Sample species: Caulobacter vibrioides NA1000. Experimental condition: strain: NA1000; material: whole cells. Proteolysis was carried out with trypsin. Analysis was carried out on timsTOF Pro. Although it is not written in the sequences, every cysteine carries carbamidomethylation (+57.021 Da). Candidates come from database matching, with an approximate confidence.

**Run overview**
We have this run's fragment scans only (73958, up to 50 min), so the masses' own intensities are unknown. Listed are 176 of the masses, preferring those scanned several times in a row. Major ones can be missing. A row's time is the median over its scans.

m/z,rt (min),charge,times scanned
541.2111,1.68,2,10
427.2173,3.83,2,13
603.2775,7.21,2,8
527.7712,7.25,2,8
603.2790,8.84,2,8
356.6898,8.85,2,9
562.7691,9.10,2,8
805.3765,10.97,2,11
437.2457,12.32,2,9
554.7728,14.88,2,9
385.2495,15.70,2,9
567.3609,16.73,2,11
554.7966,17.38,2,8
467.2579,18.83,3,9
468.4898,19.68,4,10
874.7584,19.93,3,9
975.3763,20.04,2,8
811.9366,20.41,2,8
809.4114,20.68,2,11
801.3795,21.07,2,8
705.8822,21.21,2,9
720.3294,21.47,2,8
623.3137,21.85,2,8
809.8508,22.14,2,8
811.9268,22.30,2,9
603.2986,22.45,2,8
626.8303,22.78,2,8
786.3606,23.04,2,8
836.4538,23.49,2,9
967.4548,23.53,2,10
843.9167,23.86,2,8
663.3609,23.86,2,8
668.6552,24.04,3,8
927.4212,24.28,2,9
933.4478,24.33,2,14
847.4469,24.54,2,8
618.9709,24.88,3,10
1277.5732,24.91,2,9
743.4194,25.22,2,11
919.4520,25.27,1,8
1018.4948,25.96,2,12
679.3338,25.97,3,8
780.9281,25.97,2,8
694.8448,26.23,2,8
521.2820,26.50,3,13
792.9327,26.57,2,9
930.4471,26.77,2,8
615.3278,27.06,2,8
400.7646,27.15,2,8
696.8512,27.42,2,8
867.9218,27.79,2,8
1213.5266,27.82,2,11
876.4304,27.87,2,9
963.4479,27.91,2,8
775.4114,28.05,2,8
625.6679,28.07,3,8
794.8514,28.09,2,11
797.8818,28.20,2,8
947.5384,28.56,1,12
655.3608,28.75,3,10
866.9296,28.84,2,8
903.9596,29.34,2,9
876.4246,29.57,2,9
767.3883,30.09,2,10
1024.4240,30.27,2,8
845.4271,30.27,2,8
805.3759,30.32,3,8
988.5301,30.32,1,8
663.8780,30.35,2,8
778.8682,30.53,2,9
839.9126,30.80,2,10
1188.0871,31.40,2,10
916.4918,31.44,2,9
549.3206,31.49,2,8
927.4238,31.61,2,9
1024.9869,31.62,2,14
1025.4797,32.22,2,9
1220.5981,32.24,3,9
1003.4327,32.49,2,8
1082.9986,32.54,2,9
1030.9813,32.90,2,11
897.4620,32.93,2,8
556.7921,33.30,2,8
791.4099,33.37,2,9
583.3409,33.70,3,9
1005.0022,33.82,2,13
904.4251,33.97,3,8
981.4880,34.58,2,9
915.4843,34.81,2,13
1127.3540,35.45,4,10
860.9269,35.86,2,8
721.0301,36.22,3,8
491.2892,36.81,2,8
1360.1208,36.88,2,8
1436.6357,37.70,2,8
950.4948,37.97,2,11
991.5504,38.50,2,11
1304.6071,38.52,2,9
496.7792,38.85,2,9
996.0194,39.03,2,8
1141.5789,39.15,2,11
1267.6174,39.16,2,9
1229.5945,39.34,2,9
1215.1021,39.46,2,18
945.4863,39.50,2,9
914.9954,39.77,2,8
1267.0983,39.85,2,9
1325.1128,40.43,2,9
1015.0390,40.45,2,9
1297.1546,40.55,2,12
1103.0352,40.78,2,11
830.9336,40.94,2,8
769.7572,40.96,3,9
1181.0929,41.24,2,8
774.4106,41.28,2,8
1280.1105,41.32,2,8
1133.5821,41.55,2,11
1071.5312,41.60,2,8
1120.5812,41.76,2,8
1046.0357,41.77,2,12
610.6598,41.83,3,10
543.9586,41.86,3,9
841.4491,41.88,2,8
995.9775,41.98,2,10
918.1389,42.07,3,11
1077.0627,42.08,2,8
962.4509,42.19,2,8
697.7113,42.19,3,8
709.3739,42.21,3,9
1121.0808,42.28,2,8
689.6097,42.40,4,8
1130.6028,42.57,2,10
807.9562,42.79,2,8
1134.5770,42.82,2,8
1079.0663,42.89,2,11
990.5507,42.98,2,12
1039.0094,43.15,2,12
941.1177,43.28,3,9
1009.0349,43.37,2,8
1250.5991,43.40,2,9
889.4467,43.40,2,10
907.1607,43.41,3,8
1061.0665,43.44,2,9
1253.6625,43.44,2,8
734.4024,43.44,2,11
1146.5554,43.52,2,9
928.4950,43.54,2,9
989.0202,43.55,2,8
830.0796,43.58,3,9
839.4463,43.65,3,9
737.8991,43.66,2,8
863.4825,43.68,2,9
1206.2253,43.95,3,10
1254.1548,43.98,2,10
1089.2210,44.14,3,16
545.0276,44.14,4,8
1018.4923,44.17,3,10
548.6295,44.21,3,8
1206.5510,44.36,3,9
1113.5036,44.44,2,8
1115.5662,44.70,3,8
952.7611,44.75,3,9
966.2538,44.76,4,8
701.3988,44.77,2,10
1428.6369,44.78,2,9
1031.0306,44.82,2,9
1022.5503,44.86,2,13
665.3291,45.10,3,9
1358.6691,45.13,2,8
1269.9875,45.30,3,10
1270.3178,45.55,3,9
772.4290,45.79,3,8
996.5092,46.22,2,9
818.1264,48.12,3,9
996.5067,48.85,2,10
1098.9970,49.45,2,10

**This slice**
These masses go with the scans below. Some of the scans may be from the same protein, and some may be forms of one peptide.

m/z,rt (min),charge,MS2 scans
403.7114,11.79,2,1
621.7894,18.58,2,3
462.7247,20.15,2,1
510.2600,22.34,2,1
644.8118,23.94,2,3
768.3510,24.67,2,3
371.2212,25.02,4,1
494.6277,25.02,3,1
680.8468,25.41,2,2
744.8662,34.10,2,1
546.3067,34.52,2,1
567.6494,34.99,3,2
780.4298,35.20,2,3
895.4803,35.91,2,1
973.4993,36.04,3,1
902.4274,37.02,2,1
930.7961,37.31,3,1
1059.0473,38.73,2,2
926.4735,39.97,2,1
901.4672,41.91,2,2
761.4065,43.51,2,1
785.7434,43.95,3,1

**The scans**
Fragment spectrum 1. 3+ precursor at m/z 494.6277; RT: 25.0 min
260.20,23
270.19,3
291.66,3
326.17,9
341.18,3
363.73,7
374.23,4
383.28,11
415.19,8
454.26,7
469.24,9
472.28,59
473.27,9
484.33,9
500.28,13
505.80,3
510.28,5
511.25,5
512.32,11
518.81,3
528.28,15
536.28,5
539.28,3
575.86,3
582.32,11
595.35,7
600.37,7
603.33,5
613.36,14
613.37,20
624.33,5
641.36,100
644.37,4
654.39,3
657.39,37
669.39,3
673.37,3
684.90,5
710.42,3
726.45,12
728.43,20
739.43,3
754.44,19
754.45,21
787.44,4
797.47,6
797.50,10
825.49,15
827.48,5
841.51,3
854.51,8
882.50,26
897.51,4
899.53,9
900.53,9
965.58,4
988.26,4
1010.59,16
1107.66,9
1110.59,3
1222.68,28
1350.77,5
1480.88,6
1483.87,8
Candidates, best first:
1. LLREEIAGKPDLK (secure)
Source protein: DUF3089 domain-containing protein (CCNA_01500, A0A0H3C6S2)
Assigned peaks: 260.20 y2+, 270.19 LR internal, 326.17 PDL internal, 383.28 b3+, 415.19 REE internal, 454.26 y4-H2O+, 472.28 y4+, 484.33 a4+, 505.80 b9++, 512.32 b4+, 528.28 LREE internal, 600.37 y5+, 603.33 b11-NH3++, 613.37 a5+, 624.33 b5-NH3+, 641.36 b5+, 657.39 y6+, 684.90 y12++, 710.42 y7-H2O+, 726.45 a6+, 728.43 y7+, 754.45 b6+, 825.49 b7+, 841.51 y8+, 854.51 a8+, 882.50 b8+, 1010.59 b9+, 1107.66 b10+, 1222.68 b11+, 1350.77 y12-H2O+

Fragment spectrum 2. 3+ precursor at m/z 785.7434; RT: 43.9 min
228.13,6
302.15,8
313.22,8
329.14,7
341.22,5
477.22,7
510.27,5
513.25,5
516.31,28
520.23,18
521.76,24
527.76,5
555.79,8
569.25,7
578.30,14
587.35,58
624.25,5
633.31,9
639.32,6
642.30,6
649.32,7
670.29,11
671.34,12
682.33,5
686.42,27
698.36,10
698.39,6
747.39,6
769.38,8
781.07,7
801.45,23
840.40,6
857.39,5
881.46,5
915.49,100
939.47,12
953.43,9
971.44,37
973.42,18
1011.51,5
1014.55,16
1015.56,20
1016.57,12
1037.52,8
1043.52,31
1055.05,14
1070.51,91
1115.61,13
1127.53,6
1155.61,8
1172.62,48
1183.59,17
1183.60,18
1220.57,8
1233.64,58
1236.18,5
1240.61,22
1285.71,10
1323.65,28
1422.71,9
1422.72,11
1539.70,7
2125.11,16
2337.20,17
Candidates, best first:
1. MVAVTHMSNVLGTVNDVAEIVR (secure)
Source protein: Cysteine desulfurase (CCNA_01936, A0A0H3CAQ0)
Assigned peaks: 302.15 b3+, 329.14 VND internal, 477.22 b9-H2O++, 516.31 y4+, 578.30 y11-NH3++, 587.35 y5+, 639.32 b6+, 671.34 b13++, 686.42 y6+, 769.38 b15-NH3++, 801.45 y7+, 857.39 b8+, 915.49 y8+, 953.43 b9-H2O+, 971.44 b9+, 1014.55 y9+, 1015.56 y9+ iso1, 1070.51 b10+, 1115.61 y10+, 1155.61 y11-NH3+, 1172.62 y11+, 1183.59 b11+, 1240.61 b12+, 1285.71 y12+, 1323.65 b13-H2O+, 1422.72 b14-H2O+, 2125.11 y20+

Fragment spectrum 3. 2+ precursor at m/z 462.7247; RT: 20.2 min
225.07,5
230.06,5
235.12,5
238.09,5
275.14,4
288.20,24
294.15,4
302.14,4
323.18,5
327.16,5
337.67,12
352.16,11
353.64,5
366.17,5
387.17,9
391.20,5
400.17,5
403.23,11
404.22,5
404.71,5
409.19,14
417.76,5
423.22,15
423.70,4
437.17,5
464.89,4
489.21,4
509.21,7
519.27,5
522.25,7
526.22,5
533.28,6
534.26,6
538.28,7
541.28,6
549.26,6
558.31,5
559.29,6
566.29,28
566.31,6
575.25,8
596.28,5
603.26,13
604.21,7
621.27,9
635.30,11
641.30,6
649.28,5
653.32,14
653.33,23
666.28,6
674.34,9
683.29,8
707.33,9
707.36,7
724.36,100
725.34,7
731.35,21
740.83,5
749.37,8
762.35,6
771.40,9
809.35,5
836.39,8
Candidates, best first:
1. AEASYDLR (secure)
Source protein: Copper resistance protein B (CCNA_01016, A0A0H3C699)
Assigned peaks: 275.14 y4-NH3++, 288.20 y2+, 327.16 y5++, 403.23 y3+, 437.17 ASYD internal, 549.26 y4-NH3+, 566.29 y4+, 653.32 y5+, 707.33 y6-NH3+, 724.36 y6+

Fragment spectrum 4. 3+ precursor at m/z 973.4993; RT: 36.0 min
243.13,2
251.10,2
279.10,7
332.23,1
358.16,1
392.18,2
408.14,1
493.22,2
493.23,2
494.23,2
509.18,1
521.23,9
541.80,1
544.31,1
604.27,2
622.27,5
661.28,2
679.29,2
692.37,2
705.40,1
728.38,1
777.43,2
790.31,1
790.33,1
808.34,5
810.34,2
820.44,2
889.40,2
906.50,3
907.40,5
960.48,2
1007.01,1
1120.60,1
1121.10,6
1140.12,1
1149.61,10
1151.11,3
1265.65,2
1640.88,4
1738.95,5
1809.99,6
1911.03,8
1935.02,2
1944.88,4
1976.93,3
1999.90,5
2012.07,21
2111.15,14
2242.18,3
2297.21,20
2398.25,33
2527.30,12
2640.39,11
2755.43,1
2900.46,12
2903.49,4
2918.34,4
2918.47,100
Candidates, best first:
1. YDLETGEVTTAVSGLGGSVRPTPSPDGKK (secure)
Source protein: TolB protein (CCNA_00115, A0A0H3C2S9)
Assigned peaks: 243.13 LE internal, 251.10 a2+, 279.10 b2+, 332.23 y3+, 358.16 DLE internal, 392.18 b3+, 521.23 b4+, 541.80 y10++, 544.31 y5+, 622.27 b5+, 661.28 b6-H2O+, 679.29 b6+, 728.38 y7+, 790.33 b7-H2O+, 808.34 b7+, 820.44 y17++, 889.40 b8-H2O+, 907.40 b8+, 1120.60 y23++, 1738.95 y18+, 1809.99 y19+, 1911.03 y20+, 2012.07 y21+, 2111.15 y22+, 2297.21 y24+, 2398.25 y25+, 2527.30 y26+, 2640.39 y27+, 2755.43 y28+, 2918.47 p+

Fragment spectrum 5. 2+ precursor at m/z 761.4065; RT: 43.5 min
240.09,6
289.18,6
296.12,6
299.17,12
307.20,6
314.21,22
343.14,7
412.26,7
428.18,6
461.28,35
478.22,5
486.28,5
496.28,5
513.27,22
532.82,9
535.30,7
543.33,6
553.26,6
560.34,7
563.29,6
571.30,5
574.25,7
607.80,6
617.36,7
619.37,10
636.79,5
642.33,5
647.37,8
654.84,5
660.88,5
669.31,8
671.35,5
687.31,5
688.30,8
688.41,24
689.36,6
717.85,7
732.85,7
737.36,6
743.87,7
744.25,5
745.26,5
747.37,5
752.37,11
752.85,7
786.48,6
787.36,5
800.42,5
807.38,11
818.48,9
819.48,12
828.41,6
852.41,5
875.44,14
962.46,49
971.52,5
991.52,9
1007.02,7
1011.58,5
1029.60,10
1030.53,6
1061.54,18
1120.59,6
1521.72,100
Candidates, best first:
1. TIVFVSWTDAGLGR (probable)
Source protein: TolB protein (CCNA_00115, A0A0H3C2S9)
Assigned peaks: 314.21 b3+, 461.28 b4+, 560.34 b5+, 647.37 b6+, 671.35 y7-H2O+, 689.36 y7+, 875.44 y8+, 962.46 y9+, 1061.54 y10+

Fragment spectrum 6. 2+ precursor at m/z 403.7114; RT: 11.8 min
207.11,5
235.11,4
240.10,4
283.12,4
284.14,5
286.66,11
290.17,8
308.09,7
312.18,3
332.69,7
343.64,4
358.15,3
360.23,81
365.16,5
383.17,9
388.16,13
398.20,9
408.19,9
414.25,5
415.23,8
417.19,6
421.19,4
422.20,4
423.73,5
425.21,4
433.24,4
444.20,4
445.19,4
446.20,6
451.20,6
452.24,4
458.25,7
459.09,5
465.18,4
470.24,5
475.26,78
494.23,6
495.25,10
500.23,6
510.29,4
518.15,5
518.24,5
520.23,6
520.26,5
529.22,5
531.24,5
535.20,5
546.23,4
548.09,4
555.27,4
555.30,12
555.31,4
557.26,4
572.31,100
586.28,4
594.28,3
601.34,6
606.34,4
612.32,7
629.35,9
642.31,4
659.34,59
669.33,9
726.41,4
Candidates, best first:
1. FSPDGKR (probable)
Source protein: TolB protein (CCNA_00115, A0A0H3C2S9)
Assigned peaks: 207.11 a2+, 235.11 b2+, 286.66 y5++, 360.23 y3+, 475.26 y4+, 555.30 y5-NH3+, 572.31 y5+, 642.31 y6-NH3+, 659.34 y6+

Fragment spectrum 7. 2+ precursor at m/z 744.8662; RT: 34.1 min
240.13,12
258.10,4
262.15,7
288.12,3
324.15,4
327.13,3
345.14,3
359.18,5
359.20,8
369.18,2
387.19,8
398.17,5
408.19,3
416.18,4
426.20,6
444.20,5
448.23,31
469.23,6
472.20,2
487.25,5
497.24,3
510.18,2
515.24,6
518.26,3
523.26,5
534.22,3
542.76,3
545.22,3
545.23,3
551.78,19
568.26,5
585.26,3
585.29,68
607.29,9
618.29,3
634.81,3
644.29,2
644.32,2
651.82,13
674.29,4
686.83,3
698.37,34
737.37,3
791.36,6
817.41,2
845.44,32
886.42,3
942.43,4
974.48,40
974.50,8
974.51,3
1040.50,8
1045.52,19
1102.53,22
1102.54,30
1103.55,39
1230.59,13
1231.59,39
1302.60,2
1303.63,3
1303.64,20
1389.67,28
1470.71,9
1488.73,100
Candidates, best first:
1. VSAEGAEFIHWSR (secure)
Source protein: TolB protein (CCNA_00115, A0A0H3C2S9)
Assigned peaks: 240.13 b3-H2O+, 262.15 y2+, 288.12 SAE internal, 324.15 HW internal, 345.14 SAEG internal, 359.20 a4+, 369.18 b4-H2O+, 387.19 b4+, 426.20 b5-H2O+, 444.20 b5+, 448.23 y3+, 487.25 a6+, 497.24 b6-H2O+, 515.24 b6+, 523.26 y8++, 542.76 y9-H2O++, 551.78 y9++, 568.26 y4-NH3+, 585.29 y4+, 607.29 y10-H2O++, 644.29 b7+, 651.82 y11++, 686.83 y12-NH3++, 698.37 y5+, 791.36 b8+, 845.44 y6+, 886.42 b9-H2O+, 974.48 y7+, 1045.52 y8+, 1102.54 y9+, 1103.55 y9+ iso1, 1231.59 y10+, 1389.67 y12+, 1488.73 p+

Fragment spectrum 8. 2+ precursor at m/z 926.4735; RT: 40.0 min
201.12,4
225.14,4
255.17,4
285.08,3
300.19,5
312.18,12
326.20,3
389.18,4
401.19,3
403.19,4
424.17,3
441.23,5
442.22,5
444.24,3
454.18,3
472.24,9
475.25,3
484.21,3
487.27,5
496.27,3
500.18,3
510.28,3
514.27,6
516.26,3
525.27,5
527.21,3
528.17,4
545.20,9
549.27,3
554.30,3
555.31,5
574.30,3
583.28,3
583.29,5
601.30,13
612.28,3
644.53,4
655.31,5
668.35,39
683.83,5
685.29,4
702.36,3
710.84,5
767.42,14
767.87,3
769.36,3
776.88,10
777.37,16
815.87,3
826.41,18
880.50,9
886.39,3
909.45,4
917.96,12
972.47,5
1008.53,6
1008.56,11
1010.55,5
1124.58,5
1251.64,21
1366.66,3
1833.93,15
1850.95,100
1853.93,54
Candidates, best first:
1. SLVWDGADQLVNLEHR (secure)
Source protein: DUF3089 domain-containing protein (CCNA_01500, A0A0H3C6S2)
Assigned peaks: 201.12 b2+, 300.19 b3+, 312.18 y2+, 441.23 y3+, 496.27 y8-NH3++, 554.30 y4+, 583.29 b5-H2O+, 601.30 b5+, 668.35 y5+, 683.83 y12++, 767.42 y6+, 767.87 y13-H2O++, 776.88 y13++, 826.41 y14++, 880.50 y7+, 917.96 p-NH3++, 1008.56 y8+, 1251.64 y11+, 1366.66 y12+

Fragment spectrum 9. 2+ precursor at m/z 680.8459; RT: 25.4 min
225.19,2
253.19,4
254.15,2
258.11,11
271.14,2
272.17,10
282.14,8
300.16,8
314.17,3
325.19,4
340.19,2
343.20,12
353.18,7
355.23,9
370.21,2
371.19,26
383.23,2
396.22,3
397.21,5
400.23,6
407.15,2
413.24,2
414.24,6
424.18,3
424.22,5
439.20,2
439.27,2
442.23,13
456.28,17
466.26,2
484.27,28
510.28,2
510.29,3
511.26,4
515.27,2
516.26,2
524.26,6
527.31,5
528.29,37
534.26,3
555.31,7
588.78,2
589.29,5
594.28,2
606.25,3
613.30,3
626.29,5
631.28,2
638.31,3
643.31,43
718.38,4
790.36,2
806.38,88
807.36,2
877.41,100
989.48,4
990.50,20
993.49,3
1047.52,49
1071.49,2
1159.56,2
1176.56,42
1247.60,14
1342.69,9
Candidates, best first:
1. IAEGLAYDQQPR (secure)
Source protein: TolB protein (CCNA_00115, A0A0H3C2S9)
Assigned peaks: 258.11 AEG internal, 272.17 y2+, 282.14 EGL-H2O internal, 300.16 EGL internal, 314.17 b3+, 343.20 a4+, 353.18 b4-H2O+, 371.19 b4+, 400.23 y3+, 407.15 YDQ internal, 439.20 y7++, 456.28 a5+, 466.26 b5-H2O+, 484.27 b5+, 510.28 y4-H2O+, 511.26 y4-NH3+, 524.26 y9++, 528.29 y4+, 555.31 b6+, 588.78 y10++, 626.29 y5-NH3+, 643.31 y5+, 718.38 b7+, 806.38 y6+, 877.41 y7+, 990.50 y8+, 1047.52 y9+, 1176.56 y10+, 1247.60 y11+

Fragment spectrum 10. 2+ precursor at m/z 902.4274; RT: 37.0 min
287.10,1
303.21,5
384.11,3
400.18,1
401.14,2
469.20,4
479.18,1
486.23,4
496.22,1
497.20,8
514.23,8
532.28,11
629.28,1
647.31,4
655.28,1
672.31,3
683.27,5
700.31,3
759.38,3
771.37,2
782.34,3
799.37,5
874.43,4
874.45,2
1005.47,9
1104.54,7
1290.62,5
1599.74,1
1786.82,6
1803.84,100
Candidates, best first:
1. GGGDNIWVMNLDGGDKR (secure)
Source protein: TolB protein (CCNA_00115, A0A0H3C2S9)
Assigned peaks: 287.10 b4+, 303.21 y2+, 384.11 b5-NH3+, 400.18 GDNI internal, 401.14 b5+, 486.23 a6+, 496.22 b6-H2O+, 497.20 b6-NH3+, 514.23 b6+, 532.28 y5+, 647.31 y6+, 672.31 a7+, 683.27 b7-NH3+, 700.31 b7+, 759.38 y13++, 771.37 a8+, 782.34 b8-NH3+, 799.37 b8+, 874.43 y8+, 1005.47 y9+, 1104.54 y10+, 1290.62 y11+, 1803.84 p+

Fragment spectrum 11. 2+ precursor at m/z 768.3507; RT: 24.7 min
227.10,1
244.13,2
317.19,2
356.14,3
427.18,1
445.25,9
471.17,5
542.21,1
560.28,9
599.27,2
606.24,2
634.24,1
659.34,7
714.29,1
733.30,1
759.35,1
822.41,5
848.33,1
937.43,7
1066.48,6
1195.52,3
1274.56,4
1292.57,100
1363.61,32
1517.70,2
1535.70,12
Candidates, best first:
1. TAAPEEDYVDGAAAR (secure)
Source protein: TolB protein (CCNA_00115, A0A0H3C2S9)
Assigned peaks: 227.10 PE internal, 244.13 b3+, 317.19 y3+, 356.14 PEE internal, 427.18 APEE internal, 445.25 y5+, 471.17 PEED internal, 560.28 y6+, 599.27 b6+, 659.34 y7+, 714.29 b7+, 733.30 PEEDYV internal, 759.35 p-H2O++, 822.41 y8+, 937.43 y9+, 1066.48 y10+, 1195.52 y11+, 1274.56 y12-H2O+, 1292.57 y12+, 1363.61 y13+, 1535.70 p+

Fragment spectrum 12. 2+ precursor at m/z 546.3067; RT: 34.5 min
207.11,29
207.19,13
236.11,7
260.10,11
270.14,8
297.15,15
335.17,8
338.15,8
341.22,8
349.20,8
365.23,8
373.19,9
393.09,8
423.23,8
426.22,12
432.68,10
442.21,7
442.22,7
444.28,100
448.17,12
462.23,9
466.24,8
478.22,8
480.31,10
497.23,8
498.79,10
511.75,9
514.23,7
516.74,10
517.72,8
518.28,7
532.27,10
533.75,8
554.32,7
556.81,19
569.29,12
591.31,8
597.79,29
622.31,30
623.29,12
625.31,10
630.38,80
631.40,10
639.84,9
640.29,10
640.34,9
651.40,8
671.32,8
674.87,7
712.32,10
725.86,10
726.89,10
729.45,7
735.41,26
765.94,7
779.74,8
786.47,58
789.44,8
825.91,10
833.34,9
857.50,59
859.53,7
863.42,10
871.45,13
Candidates, best first:
1. SFAGVSVPISK (secure)
Source protein: DUF2490 domain-containing protein (CCNA_01347, A0A0H3C723)
Assigned peaks: 207.11 a2+, 365.23 y7++, 444.28 y4+, 462.23 b5+, 630.38 y6+, 729.45 y7+, 786.47 y8+, 857.50 y9+

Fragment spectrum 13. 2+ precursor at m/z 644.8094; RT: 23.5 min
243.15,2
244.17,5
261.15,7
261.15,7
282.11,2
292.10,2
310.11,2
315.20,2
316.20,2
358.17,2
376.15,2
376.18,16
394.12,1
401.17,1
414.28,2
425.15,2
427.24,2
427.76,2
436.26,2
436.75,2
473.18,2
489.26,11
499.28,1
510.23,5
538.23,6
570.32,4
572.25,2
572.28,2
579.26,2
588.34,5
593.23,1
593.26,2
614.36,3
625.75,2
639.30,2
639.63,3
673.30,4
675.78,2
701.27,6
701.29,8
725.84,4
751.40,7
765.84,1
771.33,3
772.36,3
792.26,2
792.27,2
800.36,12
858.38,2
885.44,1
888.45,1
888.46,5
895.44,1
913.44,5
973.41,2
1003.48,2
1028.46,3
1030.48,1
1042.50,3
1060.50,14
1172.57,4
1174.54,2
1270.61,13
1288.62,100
Candidates, best first:
1. WVEGRDGAGWR (uncertain)
Source protein: DUF2490 domain-containing protein (CCNA_01347, A0A0H3C723), if the peptide is right
Assigned peaks: 489.26 y4+, 800.36 b7+, 1003.48 y9+, 1288.62 p+

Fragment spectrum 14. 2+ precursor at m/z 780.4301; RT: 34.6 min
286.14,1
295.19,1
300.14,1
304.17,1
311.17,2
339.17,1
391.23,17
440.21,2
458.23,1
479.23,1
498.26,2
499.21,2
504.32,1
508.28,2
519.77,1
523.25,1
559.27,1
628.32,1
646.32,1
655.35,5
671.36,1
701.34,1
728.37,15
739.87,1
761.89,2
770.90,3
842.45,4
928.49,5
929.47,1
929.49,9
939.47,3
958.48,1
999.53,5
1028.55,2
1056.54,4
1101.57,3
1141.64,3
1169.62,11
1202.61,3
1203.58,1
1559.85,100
Candidates, best first:
1. RVNVADGASSVIPFK (uncertain)
Source protein: TolB protein (CCNA_00115, A0A0H3C2S9), if the peptide is right
Assigned peaks: 391.23 y3+, 504.32 y4+, 519.77 b11-H2O++, 655.35 b6+, 939.47 b10-H2O+, 1028.55 a11+, 1056.54 b11+, 1169.62 b12+, 1559.85 p+
Likely co-fragmented peptide: LDGATTASLGYAYVR [z=2] - 508.28 y4+, 559.27 b6+, 728.37 y6+, 928.49 y8+, 999.53 y9+

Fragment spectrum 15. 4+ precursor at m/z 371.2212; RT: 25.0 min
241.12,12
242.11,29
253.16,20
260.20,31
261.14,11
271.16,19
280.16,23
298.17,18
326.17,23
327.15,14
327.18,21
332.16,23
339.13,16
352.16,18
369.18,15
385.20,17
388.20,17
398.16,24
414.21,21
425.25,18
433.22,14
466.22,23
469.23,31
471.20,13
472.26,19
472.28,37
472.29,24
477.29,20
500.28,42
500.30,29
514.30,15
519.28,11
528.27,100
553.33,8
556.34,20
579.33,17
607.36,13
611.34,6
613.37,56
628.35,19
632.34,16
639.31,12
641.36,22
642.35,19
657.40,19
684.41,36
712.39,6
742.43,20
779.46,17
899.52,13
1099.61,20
The same neutral mass as scan 1, in a different charge state and at about the same time. Shared peaks include that scan's b5+, y2+, y4+ and y6+.
Candidates, best first:
1. LLREEIAGKPDLK (probable)
Source protein: DUF3089 domain-containing protein (CCNA_01500, A0A0H3C6S2)
Assigned peaks: 260.20 y2+, 472.28 y4+, 613.37 a5+, 628.35 y11++, 641.36 b5+, 657.40 y6+, 1099.61 y10+

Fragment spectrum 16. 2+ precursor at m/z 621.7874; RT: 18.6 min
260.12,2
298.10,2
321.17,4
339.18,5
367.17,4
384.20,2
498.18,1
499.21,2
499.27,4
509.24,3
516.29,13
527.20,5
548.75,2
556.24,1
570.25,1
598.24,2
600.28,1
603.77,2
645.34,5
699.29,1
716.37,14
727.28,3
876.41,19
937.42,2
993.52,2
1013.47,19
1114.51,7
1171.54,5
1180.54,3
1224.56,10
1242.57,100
Candidates, best first:
1. AGTHCAEPLMR (secure)
Source protein: Cysteine desulfurase (CCNA_01936, A0A0H3CAQ0)
Assigned peaks: 298.10 HC internal, 339.18 a4+, 367.17 b4+, 498.18 HCAE internal, 499.21 a5+, 499.27 y4-NH3+, 516.29 y4+, 527.20 b5+, 548.75 y9-H2O++, 570.25 a6+, 598.24 b6+, 645.34 y5+, 716.37 y6+, 727.28 b7+, 876.41 y7+, 937.42 b9+, 1013.47 y8+, 1114.51 y9+, 1171.54 y10+, 1242.57 p+

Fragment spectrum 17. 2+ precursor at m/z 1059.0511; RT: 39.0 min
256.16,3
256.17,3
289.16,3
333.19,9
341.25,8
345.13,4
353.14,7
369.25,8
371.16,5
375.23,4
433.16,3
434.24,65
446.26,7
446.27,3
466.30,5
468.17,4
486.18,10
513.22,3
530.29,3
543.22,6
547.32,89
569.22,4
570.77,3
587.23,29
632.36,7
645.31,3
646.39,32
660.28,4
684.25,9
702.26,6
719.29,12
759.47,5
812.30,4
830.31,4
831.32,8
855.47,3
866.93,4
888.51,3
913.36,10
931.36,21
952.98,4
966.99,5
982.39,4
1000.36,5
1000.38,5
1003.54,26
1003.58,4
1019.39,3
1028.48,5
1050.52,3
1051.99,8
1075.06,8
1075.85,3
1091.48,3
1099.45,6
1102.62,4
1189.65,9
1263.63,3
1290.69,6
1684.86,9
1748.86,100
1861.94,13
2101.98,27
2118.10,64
Candidates, best first:
1. LAALPPYQGGGEM[Oxidation]IASVALDK (probable)
Source protein: Cysteine desulfurase (CCNA_01936, A0A0H3CAQ0)
Assigned peaks: 256.16 b3+, 369.25 b4+, 375.23 y3+, 446.26 y4+, 466.30 b5+, 632.36 y6+, 966.99 y19++, 1050.52 p-NH3++, 1263.63 y13+, 1684.86 y17-CH4SO+, 1748.86 y17+, 1861.94 y18+

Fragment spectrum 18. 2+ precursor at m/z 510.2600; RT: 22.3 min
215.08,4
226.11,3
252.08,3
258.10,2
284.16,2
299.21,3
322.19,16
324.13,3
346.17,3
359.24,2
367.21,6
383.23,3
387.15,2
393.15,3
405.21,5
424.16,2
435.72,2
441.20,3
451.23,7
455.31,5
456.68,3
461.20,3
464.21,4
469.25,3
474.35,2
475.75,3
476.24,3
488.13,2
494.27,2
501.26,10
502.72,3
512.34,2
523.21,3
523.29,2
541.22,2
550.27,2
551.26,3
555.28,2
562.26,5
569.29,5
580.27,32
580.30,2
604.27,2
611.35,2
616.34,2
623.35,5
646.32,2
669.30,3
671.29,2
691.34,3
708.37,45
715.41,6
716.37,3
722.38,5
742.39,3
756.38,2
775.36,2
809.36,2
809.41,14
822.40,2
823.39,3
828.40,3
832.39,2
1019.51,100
Candidates, best first:
1. [Gln->pyro-Glu]-QVTKEEFR (secure)
Source protein: TolB protein (CCNA_00115, A0A0H3C2S9)
Assigned peaks: 284.16 a3+, 322.19 y2+, 346.17 y5-NH3++, 405.21 y6++, 451.23 y3+, 501.26 p-H2O++, 562.26 y4-H2O+, 569.29 b5+, 580.27 y4+, 691.34 y5-NH3+, 708.37 y5+, 809.41 y6+, 1019.51 p+

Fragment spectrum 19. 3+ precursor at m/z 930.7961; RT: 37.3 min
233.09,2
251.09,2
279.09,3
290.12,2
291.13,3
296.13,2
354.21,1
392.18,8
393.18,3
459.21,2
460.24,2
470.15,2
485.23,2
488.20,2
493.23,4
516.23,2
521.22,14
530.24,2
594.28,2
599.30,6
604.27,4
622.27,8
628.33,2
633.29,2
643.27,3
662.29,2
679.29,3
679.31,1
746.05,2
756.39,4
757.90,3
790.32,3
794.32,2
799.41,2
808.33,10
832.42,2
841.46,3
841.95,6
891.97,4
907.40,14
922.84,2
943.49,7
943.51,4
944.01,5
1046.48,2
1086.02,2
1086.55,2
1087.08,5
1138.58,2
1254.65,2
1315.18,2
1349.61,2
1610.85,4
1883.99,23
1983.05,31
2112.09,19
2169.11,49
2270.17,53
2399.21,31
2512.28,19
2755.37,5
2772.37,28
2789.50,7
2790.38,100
Compared with scan 4, this peptide measures about 128.11 Da lighter. Shared peaks include that scan's b2+, b3+, b4+, b5+, b6+, b7+ and b8+. Shifted by that mass, divided by the ion's charge: that scan's y17++ to 756.39 (y16++ here), y18+ to 1610.85 (y17+ here), y21+ to 1883.99 (y20+ here), y22+ to 1983.05 (y21+ here), y24+ to 2169.11 (y23+ here).
Candidates, best first:
1. YDLETGEVTTAVSGLGGSVRPTPSPDGK (probable)
Source protein: TolB protein (CCNA_00115, A0A0H3C2S9)
Assigned peaks: 279.09 b2+, 392.18 b3+, 459.21 DLET internal, 485.23 y5-H2O+, 493.23 a4+, 521.22 b4+, 594.28 a5+, 604.27 b5-H2O+, 622.27 b5+, 679.29 b6+, 756.39 y16++, 790.32 b7-H2O+, 808.33 b7+, 841.46 y18++, 841.95 y18++ iso1, 891.97 y19++, 907.40 b8+, 1254.65 y13+, 1610.85 y17+, 1883.99 y20+, 1983.05 y21+, 2112.09 y22+, 2169.11 y23+, 2270.17 y24+, 2399.21 y25+, 2512.28 y26+, 2790.38 p+

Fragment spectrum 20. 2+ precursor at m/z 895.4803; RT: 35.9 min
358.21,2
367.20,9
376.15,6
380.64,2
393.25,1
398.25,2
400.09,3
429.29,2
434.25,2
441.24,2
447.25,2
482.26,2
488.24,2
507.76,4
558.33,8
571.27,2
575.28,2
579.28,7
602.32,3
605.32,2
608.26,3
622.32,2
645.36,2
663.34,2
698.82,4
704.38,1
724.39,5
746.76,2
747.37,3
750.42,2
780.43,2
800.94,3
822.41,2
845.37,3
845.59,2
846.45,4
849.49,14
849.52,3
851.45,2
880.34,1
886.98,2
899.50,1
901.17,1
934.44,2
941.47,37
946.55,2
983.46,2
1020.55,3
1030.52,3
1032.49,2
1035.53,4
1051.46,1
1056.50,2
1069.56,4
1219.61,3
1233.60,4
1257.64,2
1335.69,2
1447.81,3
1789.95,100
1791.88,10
Candidates, best first:
1. VPFLTYKPPPAPDYGK (secure)
Source protein: DUF3089 domain-containing protein (CCNA_01500, A0A0H3C6S2)
Assigned peaks: 358.21 PFL internal, 367.20 y3+, 376.15 PDY internal, 558.33 b5+, 575.28 PPPAPD internal, 579.28 y5+, 622.32 PFLTY internal, 747.37 y7+, 822.41 b15++, 849.49 b7+, 886.98 p-NH3++, 941.47 y9+, 946.55 b8+, 1069.56 y10+, 1789.95 p+

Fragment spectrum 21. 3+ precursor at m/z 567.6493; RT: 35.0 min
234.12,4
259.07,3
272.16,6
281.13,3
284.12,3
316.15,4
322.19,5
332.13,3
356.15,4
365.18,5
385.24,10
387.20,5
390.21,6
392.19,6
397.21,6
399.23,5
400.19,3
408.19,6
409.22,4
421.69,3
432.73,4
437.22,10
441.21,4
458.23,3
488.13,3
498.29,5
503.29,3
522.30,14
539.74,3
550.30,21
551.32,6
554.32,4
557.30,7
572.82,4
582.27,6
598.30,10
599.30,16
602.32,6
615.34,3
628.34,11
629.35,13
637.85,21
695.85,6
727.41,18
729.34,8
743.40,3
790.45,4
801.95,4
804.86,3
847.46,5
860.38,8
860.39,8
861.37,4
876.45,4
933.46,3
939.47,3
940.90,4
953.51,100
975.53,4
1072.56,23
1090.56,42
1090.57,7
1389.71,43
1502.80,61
Candidates, best first:
1. VVIDAIHPEVAVAPDR (secure)
Source protein: TolB protein (CCNA_00115, A0A0H3C2S9)
Assigned peaks: 284.12 APD internal, 322.19 AIH internal, 387.20 y3+, 397.21 PEVA internal, 399.23 VIDA internal, 441.21 y4-NH3+, 498.29 b5+, 557.30 y5+, 572.82 b11++, 602.32 y11++, 628.34 y6+, 637.85 y12++, 727.41 y7+, 953.51 y9+, 1072.56 y10-H2O+, 1090.56 y10+, 1389.71 y13+, 1502.80 y14+

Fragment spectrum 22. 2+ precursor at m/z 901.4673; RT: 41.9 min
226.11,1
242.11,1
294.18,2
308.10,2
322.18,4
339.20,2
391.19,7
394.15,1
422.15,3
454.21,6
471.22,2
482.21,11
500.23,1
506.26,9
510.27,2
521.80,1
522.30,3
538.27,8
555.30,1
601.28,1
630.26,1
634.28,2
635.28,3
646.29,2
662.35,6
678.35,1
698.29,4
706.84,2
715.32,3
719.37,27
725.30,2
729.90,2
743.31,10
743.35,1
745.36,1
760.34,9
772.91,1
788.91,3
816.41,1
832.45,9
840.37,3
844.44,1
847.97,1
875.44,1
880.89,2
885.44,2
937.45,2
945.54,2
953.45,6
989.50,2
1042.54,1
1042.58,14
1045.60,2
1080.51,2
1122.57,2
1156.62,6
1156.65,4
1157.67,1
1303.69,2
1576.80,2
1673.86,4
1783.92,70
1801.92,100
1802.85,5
Candidates, best first:
1. QPLCFNPLLGGVTTER (secure)
Source protein: DUF3089 domain-containing protein (CCNA_01500, A0A0H3C6S2)
Assigned peaks: 226.11 b2+, 322.18 b3-NH3+, 339.20 b3+, 422.15 CFN internal, 482.21 b4-NH3+, 506.26 y4+, 521.80 y10++, 646.29 b5+, 662.35 y6+, 719.37 y7+, 743.31 b6-NH3+, 760.34 b6+, 788.91 y14++, 832.45 y8+, 840.37 b7-NH3+, 945.54 y9+, 953.45 b8-NH3+, 1042.58 y10+, 1122.57 b10-H2O+, 1156.62 y11+, 1303.69 y12+, 1576.80 y14+, 1673.86 y15+, 1801.92 p+

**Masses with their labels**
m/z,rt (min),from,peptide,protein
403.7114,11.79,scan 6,FSPDGKR,TolB protein (A0A0H3C2S9)
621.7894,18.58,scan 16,AGTHCAEPLMR,Cysteine desulfurase (A0A0H3CAQ0)
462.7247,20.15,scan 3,AEASYDLR,Copper resistance protein B (A0A0H3C699)
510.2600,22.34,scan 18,[Gln->pyro-Glu]-QVTKEEFR,TolB protein (A0A0H3C2S9)
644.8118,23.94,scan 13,WVEGRDGAGWR (uncertain),"DUF2490 domain-containing protein (A0A0H3C723), if the peptide is right"
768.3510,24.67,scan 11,TAAPEEDYVDGAAAR,TolB protein (A0A0H3C2S9)
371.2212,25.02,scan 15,LLREEIAGKPDLK,DUF3089 domain-containing protein (A0A0H3C6S2)
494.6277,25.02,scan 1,LLREEIAGKPDLK,DUF3089 domain-containing protein (A0A0H3C6S2)
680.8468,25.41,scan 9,IAEGLAYDQQPR,TolB protein (A0A0H3C2S9)
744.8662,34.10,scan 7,VSAEGAEFIHWSR,TolB protein (A0A0H3C2S9)
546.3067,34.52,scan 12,SFAGVSVPISK,DUF2490 domain-containing protein (A0A0H3C723)
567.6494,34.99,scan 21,VVIDAIHPEVAVAPDR,TolB protein (A0A0H3C2S9)
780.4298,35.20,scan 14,RVNVADGASSVIPFK (uncertain),"TolB protein (A0A0H3C2S9), if the peptide is right"
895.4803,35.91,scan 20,VPFLTYKPPPAPDYGK,DUF3089 domain-containing protein (A0A0H3C6S2)
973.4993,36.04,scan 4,YDLETGEVTTAVSGLGGSVRPTPSPDGKK,TolB protein (A0A0H3C2S9)
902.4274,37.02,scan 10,GGGDNIWVMNLDGGDKR,TolB protein (A0A0H3C2S9)
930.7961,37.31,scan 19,YDLETGEVTTAVSGLGGSVRPTPSPDGK,TolB protein (A0A0H3C2S9)
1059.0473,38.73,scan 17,LAALPPYQGGGEM[Oxidation]IASVALDK,Cysteine desulfurase (A0A0H3CAQ0)
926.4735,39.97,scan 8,SLVWDGADQLVNLEHR,DUF3089 domain-containing protein (A0A0H3C6S2)
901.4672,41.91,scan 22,QPLCFNPLLGGVTTER,DUF3089 domain-containing protein (A0A0H3C6S2)
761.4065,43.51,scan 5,TIVFVSWTDAGLGR,TolB protein (A0A0H3C2S9)
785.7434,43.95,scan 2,MVAVTHMSNVLGTVNDVAEIVR,Cysteine desulfurase (A0A0H3CAQ0)

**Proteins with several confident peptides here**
- Scans 1, 8, 15, 20 and 22: 4 peptides of DUF3089 domain-containing protein (CCNA_01500, A0A0H3C6S2). These scans cover residues 43-58, 189-201 and 258-289 of its 384 residues.
- Scans 2, 16 and 17: 3 peptides of Cysteine desulfurase (CCNA_01936, A0A0H3CAQ0). These scans cover residues 169-190, 245-265 and 362-372 of its 408 residues.
- Scans 4, 5, 6, 7, 9, 10, 11, 18, 19 and 21: 10 peptides of TolB protein (CCNA_00115, A0A0H3C2S9). These scans cover residues 101-119, 127-151, 247-275, 361-376, 435-448, 608-620 and 956-970 of its 1109 residues. Scan 14 may belong here too.